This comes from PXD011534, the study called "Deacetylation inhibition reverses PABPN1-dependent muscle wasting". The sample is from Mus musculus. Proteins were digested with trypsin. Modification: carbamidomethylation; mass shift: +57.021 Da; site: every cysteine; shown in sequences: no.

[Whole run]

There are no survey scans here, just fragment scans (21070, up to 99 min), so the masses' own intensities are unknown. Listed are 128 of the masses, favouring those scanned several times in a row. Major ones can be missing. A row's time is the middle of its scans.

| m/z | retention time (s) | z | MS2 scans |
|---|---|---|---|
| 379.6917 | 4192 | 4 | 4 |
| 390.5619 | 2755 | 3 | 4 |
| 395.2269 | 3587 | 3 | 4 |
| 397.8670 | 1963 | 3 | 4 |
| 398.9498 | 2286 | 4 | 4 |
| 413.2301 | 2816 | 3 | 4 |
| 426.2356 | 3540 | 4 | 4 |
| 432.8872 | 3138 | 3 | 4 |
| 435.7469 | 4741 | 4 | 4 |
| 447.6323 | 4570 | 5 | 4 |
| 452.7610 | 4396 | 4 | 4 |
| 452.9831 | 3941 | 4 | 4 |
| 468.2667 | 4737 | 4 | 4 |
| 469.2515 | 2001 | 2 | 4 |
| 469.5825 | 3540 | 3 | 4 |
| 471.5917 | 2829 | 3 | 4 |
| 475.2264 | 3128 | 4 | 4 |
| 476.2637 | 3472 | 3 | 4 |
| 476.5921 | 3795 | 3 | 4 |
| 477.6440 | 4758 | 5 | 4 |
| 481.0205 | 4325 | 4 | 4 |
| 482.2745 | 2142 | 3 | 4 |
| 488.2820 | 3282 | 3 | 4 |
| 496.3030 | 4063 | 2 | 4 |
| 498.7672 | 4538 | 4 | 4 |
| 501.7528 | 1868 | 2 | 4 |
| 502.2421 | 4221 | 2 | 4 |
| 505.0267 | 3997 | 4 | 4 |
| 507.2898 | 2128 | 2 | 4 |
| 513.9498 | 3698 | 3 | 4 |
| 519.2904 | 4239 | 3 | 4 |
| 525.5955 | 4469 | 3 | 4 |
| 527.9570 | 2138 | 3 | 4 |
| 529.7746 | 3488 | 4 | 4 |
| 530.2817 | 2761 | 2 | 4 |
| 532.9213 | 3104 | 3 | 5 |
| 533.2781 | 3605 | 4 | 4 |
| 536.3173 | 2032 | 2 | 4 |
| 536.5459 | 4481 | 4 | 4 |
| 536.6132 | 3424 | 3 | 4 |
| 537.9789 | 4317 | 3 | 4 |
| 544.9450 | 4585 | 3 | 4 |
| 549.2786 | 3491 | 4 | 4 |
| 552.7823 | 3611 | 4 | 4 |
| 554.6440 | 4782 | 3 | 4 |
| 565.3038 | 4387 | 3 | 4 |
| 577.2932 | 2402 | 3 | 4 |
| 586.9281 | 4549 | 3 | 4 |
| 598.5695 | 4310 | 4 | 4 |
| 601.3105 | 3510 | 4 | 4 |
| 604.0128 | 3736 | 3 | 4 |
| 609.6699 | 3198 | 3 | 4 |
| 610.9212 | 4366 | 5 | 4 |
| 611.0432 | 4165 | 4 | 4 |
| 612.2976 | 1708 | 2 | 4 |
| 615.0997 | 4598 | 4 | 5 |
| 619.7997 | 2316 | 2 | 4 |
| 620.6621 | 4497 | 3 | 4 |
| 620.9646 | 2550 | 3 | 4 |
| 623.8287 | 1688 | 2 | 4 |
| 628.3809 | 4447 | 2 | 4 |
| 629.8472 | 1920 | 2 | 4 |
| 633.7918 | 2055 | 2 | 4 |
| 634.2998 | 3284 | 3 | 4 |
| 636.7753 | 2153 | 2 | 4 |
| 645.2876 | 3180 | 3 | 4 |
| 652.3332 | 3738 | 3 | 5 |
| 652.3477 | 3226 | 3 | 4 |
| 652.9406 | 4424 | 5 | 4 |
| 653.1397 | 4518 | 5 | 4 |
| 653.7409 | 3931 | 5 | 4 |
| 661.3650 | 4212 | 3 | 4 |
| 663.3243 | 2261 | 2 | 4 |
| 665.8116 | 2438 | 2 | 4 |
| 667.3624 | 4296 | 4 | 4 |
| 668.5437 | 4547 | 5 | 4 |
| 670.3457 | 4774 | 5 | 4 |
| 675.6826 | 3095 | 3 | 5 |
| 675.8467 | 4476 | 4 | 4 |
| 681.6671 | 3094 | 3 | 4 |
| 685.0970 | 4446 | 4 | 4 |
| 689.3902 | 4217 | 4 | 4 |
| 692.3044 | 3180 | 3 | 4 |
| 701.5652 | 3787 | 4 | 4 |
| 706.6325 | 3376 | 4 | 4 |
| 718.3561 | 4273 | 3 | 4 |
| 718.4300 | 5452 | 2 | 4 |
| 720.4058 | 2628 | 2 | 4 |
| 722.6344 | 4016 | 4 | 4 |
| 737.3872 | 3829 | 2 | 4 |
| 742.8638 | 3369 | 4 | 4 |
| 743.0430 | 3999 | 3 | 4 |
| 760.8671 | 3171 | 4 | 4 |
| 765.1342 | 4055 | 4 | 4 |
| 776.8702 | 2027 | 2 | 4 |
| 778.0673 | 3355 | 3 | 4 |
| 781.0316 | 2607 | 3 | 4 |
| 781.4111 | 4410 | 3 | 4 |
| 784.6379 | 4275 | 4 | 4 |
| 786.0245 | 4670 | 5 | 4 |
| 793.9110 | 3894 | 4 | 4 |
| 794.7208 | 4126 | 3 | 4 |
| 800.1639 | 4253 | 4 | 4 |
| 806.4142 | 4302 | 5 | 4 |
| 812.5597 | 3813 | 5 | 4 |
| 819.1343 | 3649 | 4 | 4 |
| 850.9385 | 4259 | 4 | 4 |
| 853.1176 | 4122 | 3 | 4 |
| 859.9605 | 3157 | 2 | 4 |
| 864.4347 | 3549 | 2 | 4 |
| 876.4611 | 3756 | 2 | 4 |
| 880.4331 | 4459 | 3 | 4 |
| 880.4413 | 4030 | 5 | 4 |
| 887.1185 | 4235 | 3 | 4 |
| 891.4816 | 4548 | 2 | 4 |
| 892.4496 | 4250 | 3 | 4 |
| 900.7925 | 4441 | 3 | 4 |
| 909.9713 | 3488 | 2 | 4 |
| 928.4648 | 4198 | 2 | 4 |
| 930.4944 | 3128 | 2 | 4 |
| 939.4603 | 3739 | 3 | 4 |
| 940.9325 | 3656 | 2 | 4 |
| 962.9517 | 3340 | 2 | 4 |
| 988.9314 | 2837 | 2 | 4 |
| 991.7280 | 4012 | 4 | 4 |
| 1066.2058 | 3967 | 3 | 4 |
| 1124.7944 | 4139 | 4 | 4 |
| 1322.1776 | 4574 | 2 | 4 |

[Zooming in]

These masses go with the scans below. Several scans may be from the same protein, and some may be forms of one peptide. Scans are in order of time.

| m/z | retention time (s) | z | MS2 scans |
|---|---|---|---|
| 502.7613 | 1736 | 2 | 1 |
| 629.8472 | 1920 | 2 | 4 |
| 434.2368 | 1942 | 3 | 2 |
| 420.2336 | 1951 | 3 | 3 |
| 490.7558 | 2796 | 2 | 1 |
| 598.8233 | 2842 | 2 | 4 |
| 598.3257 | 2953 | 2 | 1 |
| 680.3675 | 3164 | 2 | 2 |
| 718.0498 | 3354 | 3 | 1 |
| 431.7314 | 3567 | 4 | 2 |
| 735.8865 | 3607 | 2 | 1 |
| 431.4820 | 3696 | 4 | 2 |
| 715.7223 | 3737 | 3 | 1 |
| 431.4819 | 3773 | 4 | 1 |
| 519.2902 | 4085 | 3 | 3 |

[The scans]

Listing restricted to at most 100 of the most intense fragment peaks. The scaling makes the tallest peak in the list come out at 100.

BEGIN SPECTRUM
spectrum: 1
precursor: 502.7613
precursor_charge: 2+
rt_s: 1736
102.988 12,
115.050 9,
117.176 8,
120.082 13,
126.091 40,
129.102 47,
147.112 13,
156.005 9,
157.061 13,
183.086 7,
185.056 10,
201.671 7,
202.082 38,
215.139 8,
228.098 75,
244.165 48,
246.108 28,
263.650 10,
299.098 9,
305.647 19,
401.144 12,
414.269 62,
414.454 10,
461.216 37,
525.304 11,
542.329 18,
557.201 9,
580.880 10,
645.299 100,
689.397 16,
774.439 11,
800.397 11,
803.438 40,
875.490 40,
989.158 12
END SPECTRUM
Potential peptides:
1. SNNFQK[Acetyl]PK | confident
Peak labels:
414.269	y_3
244.165	y_2
129.102	y_1-H2O
803.438	y_6
126.091	Imm-K(ac)-NH3
202.082	b_2
542.329	y_4
689.397	y_5
147.112	y_1
120.082	Imm-F
525.304	y_4-NH3
185.056	b_2-NH3
299.098	b_3-NH3

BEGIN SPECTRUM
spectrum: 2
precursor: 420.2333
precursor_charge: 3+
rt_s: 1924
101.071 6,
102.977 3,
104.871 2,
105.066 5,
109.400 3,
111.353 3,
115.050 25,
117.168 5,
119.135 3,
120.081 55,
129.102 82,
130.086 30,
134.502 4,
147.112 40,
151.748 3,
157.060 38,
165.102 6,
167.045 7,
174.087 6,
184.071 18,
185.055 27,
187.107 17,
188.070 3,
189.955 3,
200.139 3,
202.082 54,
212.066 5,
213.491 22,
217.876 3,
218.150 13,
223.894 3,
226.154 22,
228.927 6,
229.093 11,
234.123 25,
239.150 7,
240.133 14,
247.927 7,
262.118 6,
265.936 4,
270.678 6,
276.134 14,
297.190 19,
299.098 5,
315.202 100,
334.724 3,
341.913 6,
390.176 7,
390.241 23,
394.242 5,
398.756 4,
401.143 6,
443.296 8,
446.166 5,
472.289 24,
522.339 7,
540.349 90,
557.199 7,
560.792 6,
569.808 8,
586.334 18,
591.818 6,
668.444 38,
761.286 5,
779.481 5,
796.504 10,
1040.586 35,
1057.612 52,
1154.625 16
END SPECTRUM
Against scan 1, this peptide measures about 254.17 Da heavier. Shared peaks include that scan's b_2 and y_1. Moved by the same mass: that scan's y_3 to 668.444 (y_6 here), y_4 to 796.504 (y_7 here), y_6 to 1057.612 (y_9 here).
Potential peptides:
1. SNNFQKPKPAK | confident
Peak labels:
315.202	y_3
540.349	y_5
129.102	y_1-H2O
120.081	Imm-F
202.082	b_2
1057.612	y_9
147.112	y_1
668.444	y_6
1040.586	y_9-NH3
130.086	y_1-NH3
185.055	b_2-NH3
234.123	int NF-CO
472.289	y_8^2
390.241	y_7-NH3^2
226.154	int KP
297.190	y_3-H2O
586.334	y_10^2
184.071	b_2-H2O
1154.625	y_10-NH3
276.134	int FQ
218.150	y_2
229.093	int NN
796.504	y_7
443.296	y_4
390.176	int NFQ
270.678	y_5^2
262.118	int NF
101.071	Imm-Q
174.087	a_2
394.242	int PKPA
779.481	y_7-NH3
299.098	b_3-NH3
446.166	b_4-NH3
398.756	y_7^2
334.724	y_6^2
200.139	y_2-H2O

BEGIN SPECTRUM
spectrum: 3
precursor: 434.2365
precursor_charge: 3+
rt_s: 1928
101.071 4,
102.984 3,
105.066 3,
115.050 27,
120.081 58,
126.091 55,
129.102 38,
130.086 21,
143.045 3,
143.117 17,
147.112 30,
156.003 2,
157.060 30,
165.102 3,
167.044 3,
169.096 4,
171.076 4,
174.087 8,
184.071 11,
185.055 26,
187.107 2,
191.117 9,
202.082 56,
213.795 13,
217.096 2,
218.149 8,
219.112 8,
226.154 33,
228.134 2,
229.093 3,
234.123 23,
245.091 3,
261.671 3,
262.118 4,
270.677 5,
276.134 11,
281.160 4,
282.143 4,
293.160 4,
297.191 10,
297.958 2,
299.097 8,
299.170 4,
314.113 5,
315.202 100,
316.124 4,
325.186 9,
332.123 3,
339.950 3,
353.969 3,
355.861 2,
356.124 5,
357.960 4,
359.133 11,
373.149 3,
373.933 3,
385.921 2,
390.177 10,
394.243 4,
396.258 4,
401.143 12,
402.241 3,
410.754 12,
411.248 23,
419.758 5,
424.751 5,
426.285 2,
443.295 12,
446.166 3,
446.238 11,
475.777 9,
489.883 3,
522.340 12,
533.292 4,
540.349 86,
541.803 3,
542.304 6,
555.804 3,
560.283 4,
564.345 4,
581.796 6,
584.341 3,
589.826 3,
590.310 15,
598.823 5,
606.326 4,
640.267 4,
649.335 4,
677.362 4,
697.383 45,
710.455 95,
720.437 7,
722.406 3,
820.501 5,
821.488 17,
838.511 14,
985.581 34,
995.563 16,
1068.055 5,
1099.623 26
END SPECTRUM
Compared with scan 2, this peptide measures about 42.01 Da heavier. Shared peaks include scan 2's b_2, y_1, y_2, y_3, y_4, y_5 and y_5^2. Moved by the same mass, divided by the ion's charge: that scan's y_6 to 710.455, y_7 to 838.511, y_7^2 to 419.758, y_9 to 1099.623.
Potential peptides:
1. SNNFQK[Acetyl]PKPAK | confident
Peak labels:
315.202	y_3
710.455	y_6
540.349	y_5
120.081	Imm-F
202.082	b_2
126.091	Imm-K(ac)-NH3
129.102	y_1-H2O
985.581	y_8
226.154	int PK
147.112	y_1
185.055	b_2-NH3
1099.623	y_9
411.248	y_7-NH3^2
234.123	int NF-CO
130.086	y_1-NH3
821.488	y_7-NH3
143.117	Imm-K(ac)
838.511	y_7
443.295	y_4
184.071	b_2-H2O
446.238	int FQK[Acetyl]
276.134	int FQ
390.177	int NFQ
297.191	y_3-H2O
299.097	b_3-NH3
218.149	y_2
174.087	a_2
598.823	y_10-NH3^2
419.758	y_7^2
270.677	y_5^2
299.170	int QK[Acetyl]
262.118	int NF
560.283	int NFQK[Acetyl]
396.258	int K[Acetyl]PK
101.071	Imm-Q
169.096	int PA
394.243	int PKPA
316.124	b_3
541.803	y_9-NH3^2
229.093	int NN
446.166	b_4-NH3

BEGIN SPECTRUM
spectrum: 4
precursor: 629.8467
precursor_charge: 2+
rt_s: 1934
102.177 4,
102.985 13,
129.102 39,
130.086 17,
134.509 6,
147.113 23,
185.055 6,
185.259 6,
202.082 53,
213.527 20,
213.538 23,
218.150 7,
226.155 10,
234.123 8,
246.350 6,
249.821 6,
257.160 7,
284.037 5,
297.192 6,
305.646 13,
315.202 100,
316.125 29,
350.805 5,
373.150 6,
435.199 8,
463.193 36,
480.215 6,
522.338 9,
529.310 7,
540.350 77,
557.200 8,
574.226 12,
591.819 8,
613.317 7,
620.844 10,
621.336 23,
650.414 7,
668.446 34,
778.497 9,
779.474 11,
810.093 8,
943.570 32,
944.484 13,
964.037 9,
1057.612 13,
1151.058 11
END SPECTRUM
Same neutral mass as scan 2, at another charge and at about the same time. Recurring here: scan 2's b_2, y_1, y_2, y_3, y_5, y_6 and y_9.
Potential peptides:
1. SNNFQKPKPAK | confident
Peak labels:
315.202	y_3
540.350	y_5
202.082	b_2
129.102	y_1-H2O
463.193	b_4
668.446	y_6
943.570	y_8
316.125	b_3
621.336	p-NH3^2
147.113	y_1
130.086	y_1-NH3
944.484	b_8
1057.612	y_9
574.226	b_5-NH3
779.474	y_7-NH3
226.155	int KP
620.844	p-H2O^2
435.199	a_4
529.310	y_9^2
218.150	y_2
257.160	int QK
185.055	b_2-NH3
297.192	y_3-H2O

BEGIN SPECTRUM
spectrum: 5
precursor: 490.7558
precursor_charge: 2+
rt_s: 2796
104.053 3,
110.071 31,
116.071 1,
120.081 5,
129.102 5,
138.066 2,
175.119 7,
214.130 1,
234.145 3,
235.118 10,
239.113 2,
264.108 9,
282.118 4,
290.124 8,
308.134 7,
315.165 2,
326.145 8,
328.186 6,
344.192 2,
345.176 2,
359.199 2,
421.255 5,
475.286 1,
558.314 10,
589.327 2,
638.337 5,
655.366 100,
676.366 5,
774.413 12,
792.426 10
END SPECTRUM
Potential peptides:
1. STHPHFVR | confident
Peak labels:
655.366	y_5
110.071	Imm-H
792.426	y_6
558.314	y_4
235.118	int HP
326.145	b_3
308.134	b_3-H2O
175.119	y_1
328.186	y_5^2
638.337	y_5-NH3
120.081	Imm-F
421.255	y_3
239.113	int TH

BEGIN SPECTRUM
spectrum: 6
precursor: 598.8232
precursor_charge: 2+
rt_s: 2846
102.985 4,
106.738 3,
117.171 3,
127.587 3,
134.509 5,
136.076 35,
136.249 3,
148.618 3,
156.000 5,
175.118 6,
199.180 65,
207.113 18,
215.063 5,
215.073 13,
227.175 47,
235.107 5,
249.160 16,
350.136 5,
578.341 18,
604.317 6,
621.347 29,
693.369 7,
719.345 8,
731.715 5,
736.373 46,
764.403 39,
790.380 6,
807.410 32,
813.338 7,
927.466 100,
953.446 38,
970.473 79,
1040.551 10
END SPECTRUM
Potential peptides:
1. ILYADFK[Carbamyl]QR | fairly confident
Peak labels:
970.473	y_7
199.180	a_2
227.175	b_2
736.373	y_5
953.446	y_7-NH3
136.076	Imm-Y
807.410	y_6
621.347	y_4
207.113	int YA-CO
719.345	y_5-NH3
790.380	y_6-NH3
175.118	y_1
604.317	y_4-NH3
235.107	int YA
350.136	int YAD

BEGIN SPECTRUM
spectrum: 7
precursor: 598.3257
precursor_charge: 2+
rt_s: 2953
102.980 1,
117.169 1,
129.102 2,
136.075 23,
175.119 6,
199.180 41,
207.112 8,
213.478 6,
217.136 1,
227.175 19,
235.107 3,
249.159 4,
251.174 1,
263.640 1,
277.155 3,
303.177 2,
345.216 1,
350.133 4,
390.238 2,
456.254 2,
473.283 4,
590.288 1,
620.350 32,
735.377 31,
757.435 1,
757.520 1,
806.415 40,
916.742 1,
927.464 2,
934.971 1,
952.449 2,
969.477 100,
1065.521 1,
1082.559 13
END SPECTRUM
Against scan 6, this peptide measures about 1.00 Da lighter. Shared peaks include that scan's b_2 and y_1. Shifted by that mass: scan 6's y_4 to 620.350, y_5 to 735.377, y_6 to 806.415, y_7 to 969.477.
Potential peptides:
1. ILYADFK[Acetyl]QR | confident
Peak labels:
969.477	y_7
199.180	a_2
806.415	y_6
620.350	y_4
735.377	y_5
136.075	Imm-Y
227.175	b_2
1082.559	y_8
207.112	int YA-CO
175.119	y_1
473.283	y_3
249.159	int LY-CO
350.133	int YAD
235.107	int YA
277.155	int LY
456.254	y_3-NH3
390.238	b_3
303.177	y_2
952.449	y_7-NH3

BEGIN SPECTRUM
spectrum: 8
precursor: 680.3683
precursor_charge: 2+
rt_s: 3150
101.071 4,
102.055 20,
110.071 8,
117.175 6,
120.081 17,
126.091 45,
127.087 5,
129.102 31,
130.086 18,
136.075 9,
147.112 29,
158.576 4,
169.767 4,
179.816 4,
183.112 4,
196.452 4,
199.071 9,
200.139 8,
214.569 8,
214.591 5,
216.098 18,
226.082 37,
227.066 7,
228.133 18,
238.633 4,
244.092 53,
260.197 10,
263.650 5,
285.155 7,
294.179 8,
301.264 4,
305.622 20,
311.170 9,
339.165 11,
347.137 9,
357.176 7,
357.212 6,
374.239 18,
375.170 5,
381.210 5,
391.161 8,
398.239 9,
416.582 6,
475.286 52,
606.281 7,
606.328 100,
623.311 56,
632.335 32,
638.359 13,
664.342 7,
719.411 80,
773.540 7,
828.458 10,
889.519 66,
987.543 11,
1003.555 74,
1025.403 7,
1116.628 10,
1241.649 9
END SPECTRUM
Potential peptides:
1. ENLNK[Acetyl]LMTNLK | confident
Peak labels:
606.328	y_5
719.411	y_6
1003.555	y_8
889.519	y_7
623.311	b_5-H2O
244.092	b_2
475.286	y_4
126.091	Imm-K(ac)-NH3
226.082	b_2-H2O
129.102	y_1-H2O
147.112	y_1
102.055	a_1
228.133	int NL
216.098	a_2
130.086	y_1-NH3
374.239	y_3
339.165	b_3-H2O
260.197	y_2
398.239	int LNK[Acetyl]
347.137	int MTN
200.139	int NL-CO
227.066	b_2-NH3
285.155	int NK[Acetyl]
357.176	b_3
357.212	y_3-NH3

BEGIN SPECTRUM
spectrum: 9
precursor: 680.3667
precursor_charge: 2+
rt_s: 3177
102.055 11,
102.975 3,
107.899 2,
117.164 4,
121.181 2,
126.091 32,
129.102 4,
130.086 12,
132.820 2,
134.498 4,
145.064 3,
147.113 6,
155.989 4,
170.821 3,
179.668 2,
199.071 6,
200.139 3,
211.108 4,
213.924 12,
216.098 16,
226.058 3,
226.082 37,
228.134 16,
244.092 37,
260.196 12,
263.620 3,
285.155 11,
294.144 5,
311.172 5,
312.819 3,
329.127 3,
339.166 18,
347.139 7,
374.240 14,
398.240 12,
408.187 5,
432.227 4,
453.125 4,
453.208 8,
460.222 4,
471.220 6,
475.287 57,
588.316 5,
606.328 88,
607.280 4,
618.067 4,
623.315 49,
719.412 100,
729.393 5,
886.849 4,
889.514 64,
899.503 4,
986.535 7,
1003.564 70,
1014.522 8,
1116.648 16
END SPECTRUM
The same precursor as scan 8 and at about the same time. Shared peaks include that scan's y_1, y_2, y_3, y_4, y_5, y_6, y_7 and y_8.
Potential peptides:
1. ENLNK[Acetyl]LMTNLK | confident
Peak labels:
719.412	y_6
606.328	y_5
1003.564	y_8
889.514	y_7
475.287	y_4
623.315	b_5-H2O
244.092	b_2
226.082	b_2-H2O
126.091	Imm-K(ac)-NH3
339.166	b_3-H2O
1116.648	y_9
216.098	a_2
228.134	int NL
374.240	y_3
260.196	y_2
130.086	y_1-NH3
398.240	int LNK[Acetyl]
102.055	a_1
285.155	int NK[Acetyl]
453.208	b_4-H2O
986.535	y_8-NH3
347.139	int MTN
471.220	b_4
147.113	y_1
588.316	y_5-H2O
460.222	int LMTN
129.102	y_1-H2O
329.127	int MTN-H2O
200.139	int NL-CO

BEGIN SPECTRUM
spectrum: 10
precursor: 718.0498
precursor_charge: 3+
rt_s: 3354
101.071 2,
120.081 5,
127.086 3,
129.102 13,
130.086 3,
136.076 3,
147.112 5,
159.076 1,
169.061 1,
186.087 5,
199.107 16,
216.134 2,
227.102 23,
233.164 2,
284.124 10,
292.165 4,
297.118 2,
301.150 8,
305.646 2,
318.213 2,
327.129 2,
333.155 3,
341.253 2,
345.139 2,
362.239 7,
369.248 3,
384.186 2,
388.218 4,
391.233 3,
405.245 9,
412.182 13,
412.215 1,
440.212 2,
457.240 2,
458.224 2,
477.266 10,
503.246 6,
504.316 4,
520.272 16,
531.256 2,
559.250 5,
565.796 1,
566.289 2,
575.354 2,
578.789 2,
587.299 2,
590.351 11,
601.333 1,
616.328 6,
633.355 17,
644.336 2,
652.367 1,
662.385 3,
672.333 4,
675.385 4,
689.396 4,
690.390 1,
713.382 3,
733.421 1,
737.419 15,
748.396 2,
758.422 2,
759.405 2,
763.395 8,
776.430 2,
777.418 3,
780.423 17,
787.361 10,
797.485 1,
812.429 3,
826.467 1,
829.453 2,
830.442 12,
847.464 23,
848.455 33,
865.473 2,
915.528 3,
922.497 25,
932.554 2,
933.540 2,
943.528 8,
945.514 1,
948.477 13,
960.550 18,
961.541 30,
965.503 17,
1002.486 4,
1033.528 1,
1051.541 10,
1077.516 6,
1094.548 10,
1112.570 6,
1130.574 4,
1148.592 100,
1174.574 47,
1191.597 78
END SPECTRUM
Potential peptides:
1. YK[Acetyl]VLN[Deamidated]ASAIPEGQFIDSKK isolated at M+1 | leaning
2. YK[Acetyl]VLNASAIPEGQFIDSKK isolated at M+2 | doubtful
Either deamidation, or the instrument picked a heavier isotope.
Peak labels (first sequence):
1148.592	y_10
848.455	y_7-NH3
922.497	y_8
847.464	y_7-H2O
737.419	y_6
412.182	int PEGQ
129.102	y_1-H2O
590.351	y_5
477.266	y_4
1051.541	y_9
284.124	int PEG
405.245	a_3
362.239	y_3
147.112	y_1
120.081	Imm-F
559.250	int PEGQF
1130.574	y_10-H2O
672.333	int PEGQFI
130.086	y_1-NH3
136.076	Imm-Y
333.155	int GQF
865.473	y_7
345.139	int N[Deamidated]ASA
566.289	y_10-NH3^2
101.071	Imm-Q
159.076	b_2-NH3^2
1033.528	y_9-H2O
565.796	y_10-H2O^2

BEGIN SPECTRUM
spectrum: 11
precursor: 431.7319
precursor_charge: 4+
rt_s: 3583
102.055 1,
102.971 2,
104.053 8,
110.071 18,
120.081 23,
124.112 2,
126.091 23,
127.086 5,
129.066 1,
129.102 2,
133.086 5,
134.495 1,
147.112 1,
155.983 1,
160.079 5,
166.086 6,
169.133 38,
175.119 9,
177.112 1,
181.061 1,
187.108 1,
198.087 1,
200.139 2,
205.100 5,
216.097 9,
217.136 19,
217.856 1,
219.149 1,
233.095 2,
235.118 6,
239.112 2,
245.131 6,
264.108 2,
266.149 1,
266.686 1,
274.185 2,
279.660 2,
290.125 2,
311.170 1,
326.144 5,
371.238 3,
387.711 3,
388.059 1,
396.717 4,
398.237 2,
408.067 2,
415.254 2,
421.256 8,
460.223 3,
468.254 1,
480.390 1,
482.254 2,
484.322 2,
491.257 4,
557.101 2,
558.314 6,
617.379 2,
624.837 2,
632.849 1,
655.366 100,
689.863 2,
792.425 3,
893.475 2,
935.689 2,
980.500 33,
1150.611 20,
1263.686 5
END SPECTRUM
Compared with scan 5, this peptide measures about 743.40 Da heavier. The peaks in common include that scan's y_1, y_3, y_4, y_5 and y_6.
Potential peptides:
1. LMTNLK[Carbamyl]STHPHFVR | fairly confident
Peak labels:
655.366	y_5
980.500	y_8
120.081	Imm-F
217.136	a_2
110.071	Imm-H
216.097	int TN
175.119	y_1
104.053	Imm-M
421.256	y_3
245.131	b_2
558.314	y_4
235.118	int HP
326.144	int STH
205.100	int MT-CO
396.717	y_6^2
460.223	b_4
792.425	y_6
893.475	y_7
239.112	int TH
279.660	y_4^2
233.095	int MT
689.863	y_11^2
274.185	y_2
198.087	int TN-H2O
632.849	y_10^2

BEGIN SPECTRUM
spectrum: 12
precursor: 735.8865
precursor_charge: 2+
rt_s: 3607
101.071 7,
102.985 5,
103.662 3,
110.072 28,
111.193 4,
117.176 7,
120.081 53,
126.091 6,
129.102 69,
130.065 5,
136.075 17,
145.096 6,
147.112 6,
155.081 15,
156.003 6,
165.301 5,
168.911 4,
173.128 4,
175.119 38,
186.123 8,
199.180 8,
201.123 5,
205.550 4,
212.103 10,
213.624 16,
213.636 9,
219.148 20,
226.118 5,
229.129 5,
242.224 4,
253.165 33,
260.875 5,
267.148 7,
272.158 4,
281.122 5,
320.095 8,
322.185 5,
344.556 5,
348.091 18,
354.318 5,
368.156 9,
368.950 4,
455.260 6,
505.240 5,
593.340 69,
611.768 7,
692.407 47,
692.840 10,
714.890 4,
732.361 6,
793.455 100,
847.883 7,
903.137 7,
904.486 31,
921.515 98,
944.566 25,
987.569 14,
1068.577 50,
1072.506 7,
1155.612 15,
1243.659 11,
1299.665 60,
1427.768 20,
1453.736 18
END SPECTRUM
Potential peptides:
1. K[Acetyl]GSSFQTVSALFR isolated at M+1 | confident
Peak labels:
793.455	y_7
921.515	y_8
593.340	y_5
1299.665	y_12
120.081	Imm-F
1068.577	y_9
692.407	y_6
175.119	y_1
904.486	y_8-NH3
1155.612	y_10
101.071	Imm-Q
126.091	Imm-K(ac)-NH3
322.185	y_2
201.123	int TV
272.158	int SAL
173.128	int TV-CO

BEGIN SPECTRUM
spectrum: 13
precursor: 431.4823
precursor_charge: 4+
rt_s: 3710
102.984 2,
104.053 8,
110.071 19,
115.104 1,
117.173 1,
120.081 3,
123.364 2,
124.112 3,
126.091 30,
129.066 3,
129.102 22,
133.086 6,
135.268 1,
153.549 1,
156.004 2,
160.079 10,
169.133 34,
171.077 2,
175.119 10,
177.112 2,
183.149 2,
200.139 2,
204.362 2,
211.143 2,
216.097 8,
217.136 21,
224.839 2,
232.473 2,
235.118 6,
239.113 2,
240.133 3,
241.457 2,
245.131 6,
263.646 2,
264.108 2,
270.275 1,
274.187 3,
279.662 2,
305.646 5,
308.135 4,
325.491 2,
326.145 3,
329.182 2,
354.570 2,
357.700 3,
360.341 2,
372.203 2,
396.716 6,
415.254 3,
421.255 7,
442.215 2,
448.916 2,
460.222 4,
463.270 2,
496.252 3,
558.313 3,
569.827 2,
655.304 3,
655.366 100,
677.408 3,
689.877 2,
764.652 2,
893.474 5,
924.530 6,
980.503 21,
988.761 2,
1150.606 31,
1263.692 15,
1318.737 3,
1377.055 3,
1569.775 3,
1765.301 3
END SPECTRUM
Compared with scan 11, the neutral mass is about 1.00 Da lighter. The peaks in common include scan 11's y_2, y_3, y_4, y_4^2, y_5, y_6^2, y_7 and y_8.
Potential peptides:
1. LMTNLK[Acetyl]STHPHFVR | confident
Peak labels:
655.366	y_5
1150.606	y_9
126.091	Imm-K(ac)-NH3
980.503	y_8
217.136	a_2
110.071	Imm-H
1263.692	y_10
175.119	y_1
104.053	Imm-M
216.097	int TN
421.255	y_3
235.118	int HP
396.716	y_6^2
245.131	b_2
893.474	y_7
460.222	b_4
308.135	int STH-H2O
558.313	y_4
120.081	Imm-F
326.145	int STH
496.252	int K[Acetyl]STH
274.187	y_2
239.113	int TH
442.215	b_4-H2O
329.182	int TNL
279.662	y_4^2

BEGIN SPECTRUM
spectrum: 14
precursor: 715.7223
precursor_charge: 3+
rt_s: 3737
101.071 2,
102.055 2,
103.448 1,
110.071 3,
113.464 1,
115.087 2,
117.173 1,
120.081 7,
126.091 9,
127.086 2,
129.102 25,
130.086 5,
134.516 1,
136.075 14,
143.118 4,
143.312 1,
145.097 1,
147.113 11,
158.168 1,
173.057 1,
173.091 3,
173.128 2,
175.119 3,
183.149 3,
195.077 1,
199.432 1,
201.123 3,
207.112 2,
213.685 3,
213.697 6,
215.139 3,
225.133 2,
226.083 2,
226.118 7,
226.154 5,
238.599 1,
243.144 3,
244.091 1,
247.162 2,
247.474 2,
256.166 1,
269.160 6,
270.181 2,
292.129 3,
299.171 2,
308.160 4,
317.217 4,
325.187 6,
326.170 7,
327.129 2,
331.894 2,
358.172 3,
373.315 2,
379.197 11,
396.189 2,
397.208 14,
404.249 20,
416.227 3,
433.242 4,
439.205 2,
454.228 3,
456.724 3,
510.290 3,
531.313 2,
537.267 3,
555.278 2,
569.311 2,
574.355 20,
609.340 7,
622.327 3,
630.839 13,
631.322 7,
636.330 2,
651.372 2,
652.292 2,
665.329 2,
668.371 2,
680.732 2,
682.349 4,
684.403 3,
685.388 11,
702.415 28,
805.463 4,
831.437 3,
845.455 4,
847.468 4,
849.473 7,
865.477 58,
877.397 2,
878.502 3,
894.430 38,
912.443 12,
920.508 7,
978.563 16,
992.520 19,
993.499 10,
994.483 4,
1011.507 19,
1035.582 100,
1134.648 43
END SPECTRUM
Potential peptides:
1. NKDPLNETVVGLYQK[Acetyl]SGLK | confident
Peak labels:
1035.582	y_9
865.477	y_7
1134.648	y_10
894.430	b_8-H2O
702.415	y_6
129.102	y_1-H2O
404.249	y_4
574.355	y_5
1011.507	b_9
978.563	y_8
136.075	Imm-Y
912.443	b_8
147.113	y_1
685.388	y_6-NH3
993.499	b_9-H2O
126.091	Imm-K(ac)-NH3
226.118	b_2-NH3
326.170	int DPL
325.187	int PLN
130.086	y_1-NH3
682.349	b_6
994.483	b_9-NH3
433.242	y_7^2
143.118	Imm-K(ac)
847.468	y_7-H2O
317.217	y_3
456.724	b_8^2
358.172	b_3
201.123	int TV
243.144	b_2
684.403	y_6-H2O
454.228	int PLNE
292.129	int YQ
555.278	int PLNET
665.329	b_6-NH3
173.128	int TV-CO
299.171	int QK[Acetyl]
226.083	int NE-H2O
270.181	int VGL
102.055	Imm-E
101.071	Imm-Q
225.133	b_2-H2O
244.091	int NE
256.166	int VVG

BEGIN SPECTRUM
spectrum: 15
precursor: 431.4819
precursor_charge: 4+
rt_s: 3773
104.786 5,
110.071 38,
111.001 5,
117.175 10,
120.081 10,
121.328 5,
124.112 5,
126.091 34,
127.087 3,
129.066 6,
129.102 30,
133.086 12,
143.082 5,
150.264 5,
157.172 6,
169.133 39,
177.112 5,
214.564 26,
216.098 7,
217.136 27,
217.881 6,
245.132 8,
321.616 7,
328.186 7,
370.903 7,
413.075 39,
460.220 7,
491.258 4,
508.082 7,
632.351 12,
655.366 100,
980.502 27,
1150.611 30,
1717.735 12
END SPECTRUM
Same precursor as scan 13. Shared peaks include scan 13's b_2, b_4, y_5, y_8 and y_9.
Potential peptides:
1. LMTNLK[Acetyl]STHPHFVR | fairly confident
Peak labels:
655.366	y_5
110.071	Imm-H
126.091	Imm-K(ac)-NH3
1150.611	y_9
217.136	a_2
980.502	y_8
632.351	y_10^2
120.081	Imm-F
245.132	b_2
460.220	b_4
328.186	y_5^2
216.098	int TN

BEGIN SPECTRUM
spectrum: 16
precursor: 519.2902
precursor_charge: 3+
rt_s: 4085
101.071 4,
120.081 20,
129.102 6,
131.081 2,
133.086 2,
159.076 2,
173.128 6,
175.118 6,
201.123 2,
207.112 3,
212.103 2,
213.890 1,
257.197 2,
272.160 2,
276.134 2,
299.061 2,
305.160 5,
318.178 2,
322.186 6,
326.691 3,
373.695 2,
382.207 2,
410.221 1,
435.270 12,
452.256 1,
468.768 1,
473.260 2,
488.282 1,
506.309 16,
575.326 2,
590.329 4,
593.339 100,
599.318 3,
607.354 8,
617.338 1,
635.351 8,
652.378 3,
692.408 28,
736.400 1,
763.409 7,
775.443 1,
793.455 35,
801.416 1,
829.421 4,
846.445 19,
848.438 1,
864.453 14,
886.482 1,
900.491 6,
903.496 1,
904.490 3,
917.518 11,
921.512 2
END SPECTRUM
Potential peptides:
1. KKGSSFQTVSALFR | confident
Peak labels:
593.339	y_5
793.455	y_7
692.408	y_6
120.081	Imm-F
846.445	b_8-H2O
506.309	y_4
864.453	b_8
435.270	y_3
635.351	b_6
607.354	a_6
763.409	b_7
175.118	y_1
129.102	b_2^2
322.186	y_2
173.128	int TV-CO
305.160	y_2-NH3
101.071	Imm-Q
904.490	y_8-NH3
921.512	y_8
575.326	y_5-H2O
473.260	b_9-H2O^2
131.081	int SA-CO
373.695	b_7-NH3^2
382.207	b_7^2
276.134	int FQ
201.123	int TV
257.197	b_2
318.178	b_6^2
272.160	int SAL
159.076	int SA
775.443	y_7-H2O
452.256	y_8-H2O^2
903.496	y_8-H2O
617.338	b_6-H2O
488.282	b_5

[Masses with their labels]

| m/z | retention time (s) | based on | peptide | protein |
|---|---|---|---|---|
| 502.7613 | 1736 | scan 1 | SNNFQK[Acetyl]PK | Myh4 (or a close relative) |
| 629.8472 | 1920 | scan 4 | SNNFQKPKPAK | Myh4 (or a close relative) |
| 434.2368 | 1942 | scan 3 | SNNFQK[Acetyl]PKPAK | Myh4 (or a close relative) |
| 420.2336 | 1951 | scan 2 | SNNFQKPKPAK | Myh4 (or a close relative) |
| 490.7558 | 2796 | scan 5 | STHPHFVR | Myh4 (or a close relative) |
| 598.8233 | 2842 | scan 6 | ILYADFK[Carbamyl]QR | Myh4 (or a close relative) |
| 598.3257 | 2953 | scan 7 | ILYADFK[Acetyl]QR | Myh4 (or a close relative) |
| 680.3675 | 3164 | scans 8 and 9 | ENLNK[Acetyl]LMTNLK | Myh4 (or a close relative) |
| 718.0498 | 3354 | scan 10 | YK[Acetyl]VLN[Deamidated]ASAIPEGQFIDSKK isolated at M+1 (uncertain) | Myh4 (or a close relative) |
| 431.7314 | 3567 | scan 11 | LMTNLK[Carbamyl]STHPHFVR | Myh4 |
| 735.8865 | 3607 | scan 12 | K[Acetyl]GSSFQTVSALFR isolated at M+1 | Myh4 (or a close relative) |
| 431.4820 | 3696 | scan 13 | LMTNLK[Acetyl]STHPHFVR | Myh4 |
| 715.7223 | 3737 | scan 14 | NKDPLNETVVGLYQK[Acetyl]SGLK | Myh4 |
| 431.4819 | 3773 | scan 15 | LMTNLK[Acetyl]STHPHFVR | Myh4 |
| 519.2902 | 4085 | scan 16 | KKGSSFQTVSALFR | Myh4 (or a close relative) |

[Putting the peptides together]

- Scans 1, 2, 3, 4, 5, 6, 7, 8, 9, 10, 11, 12, 13, 14, 15 and 16: 10 peptides of Myosin-4 (Myh4, Q5SX39). These scans cover residues 563-573, 600-618, 643-675 and 717-744 of its 1939 residues. 8 of the peptides could also come from a close relative.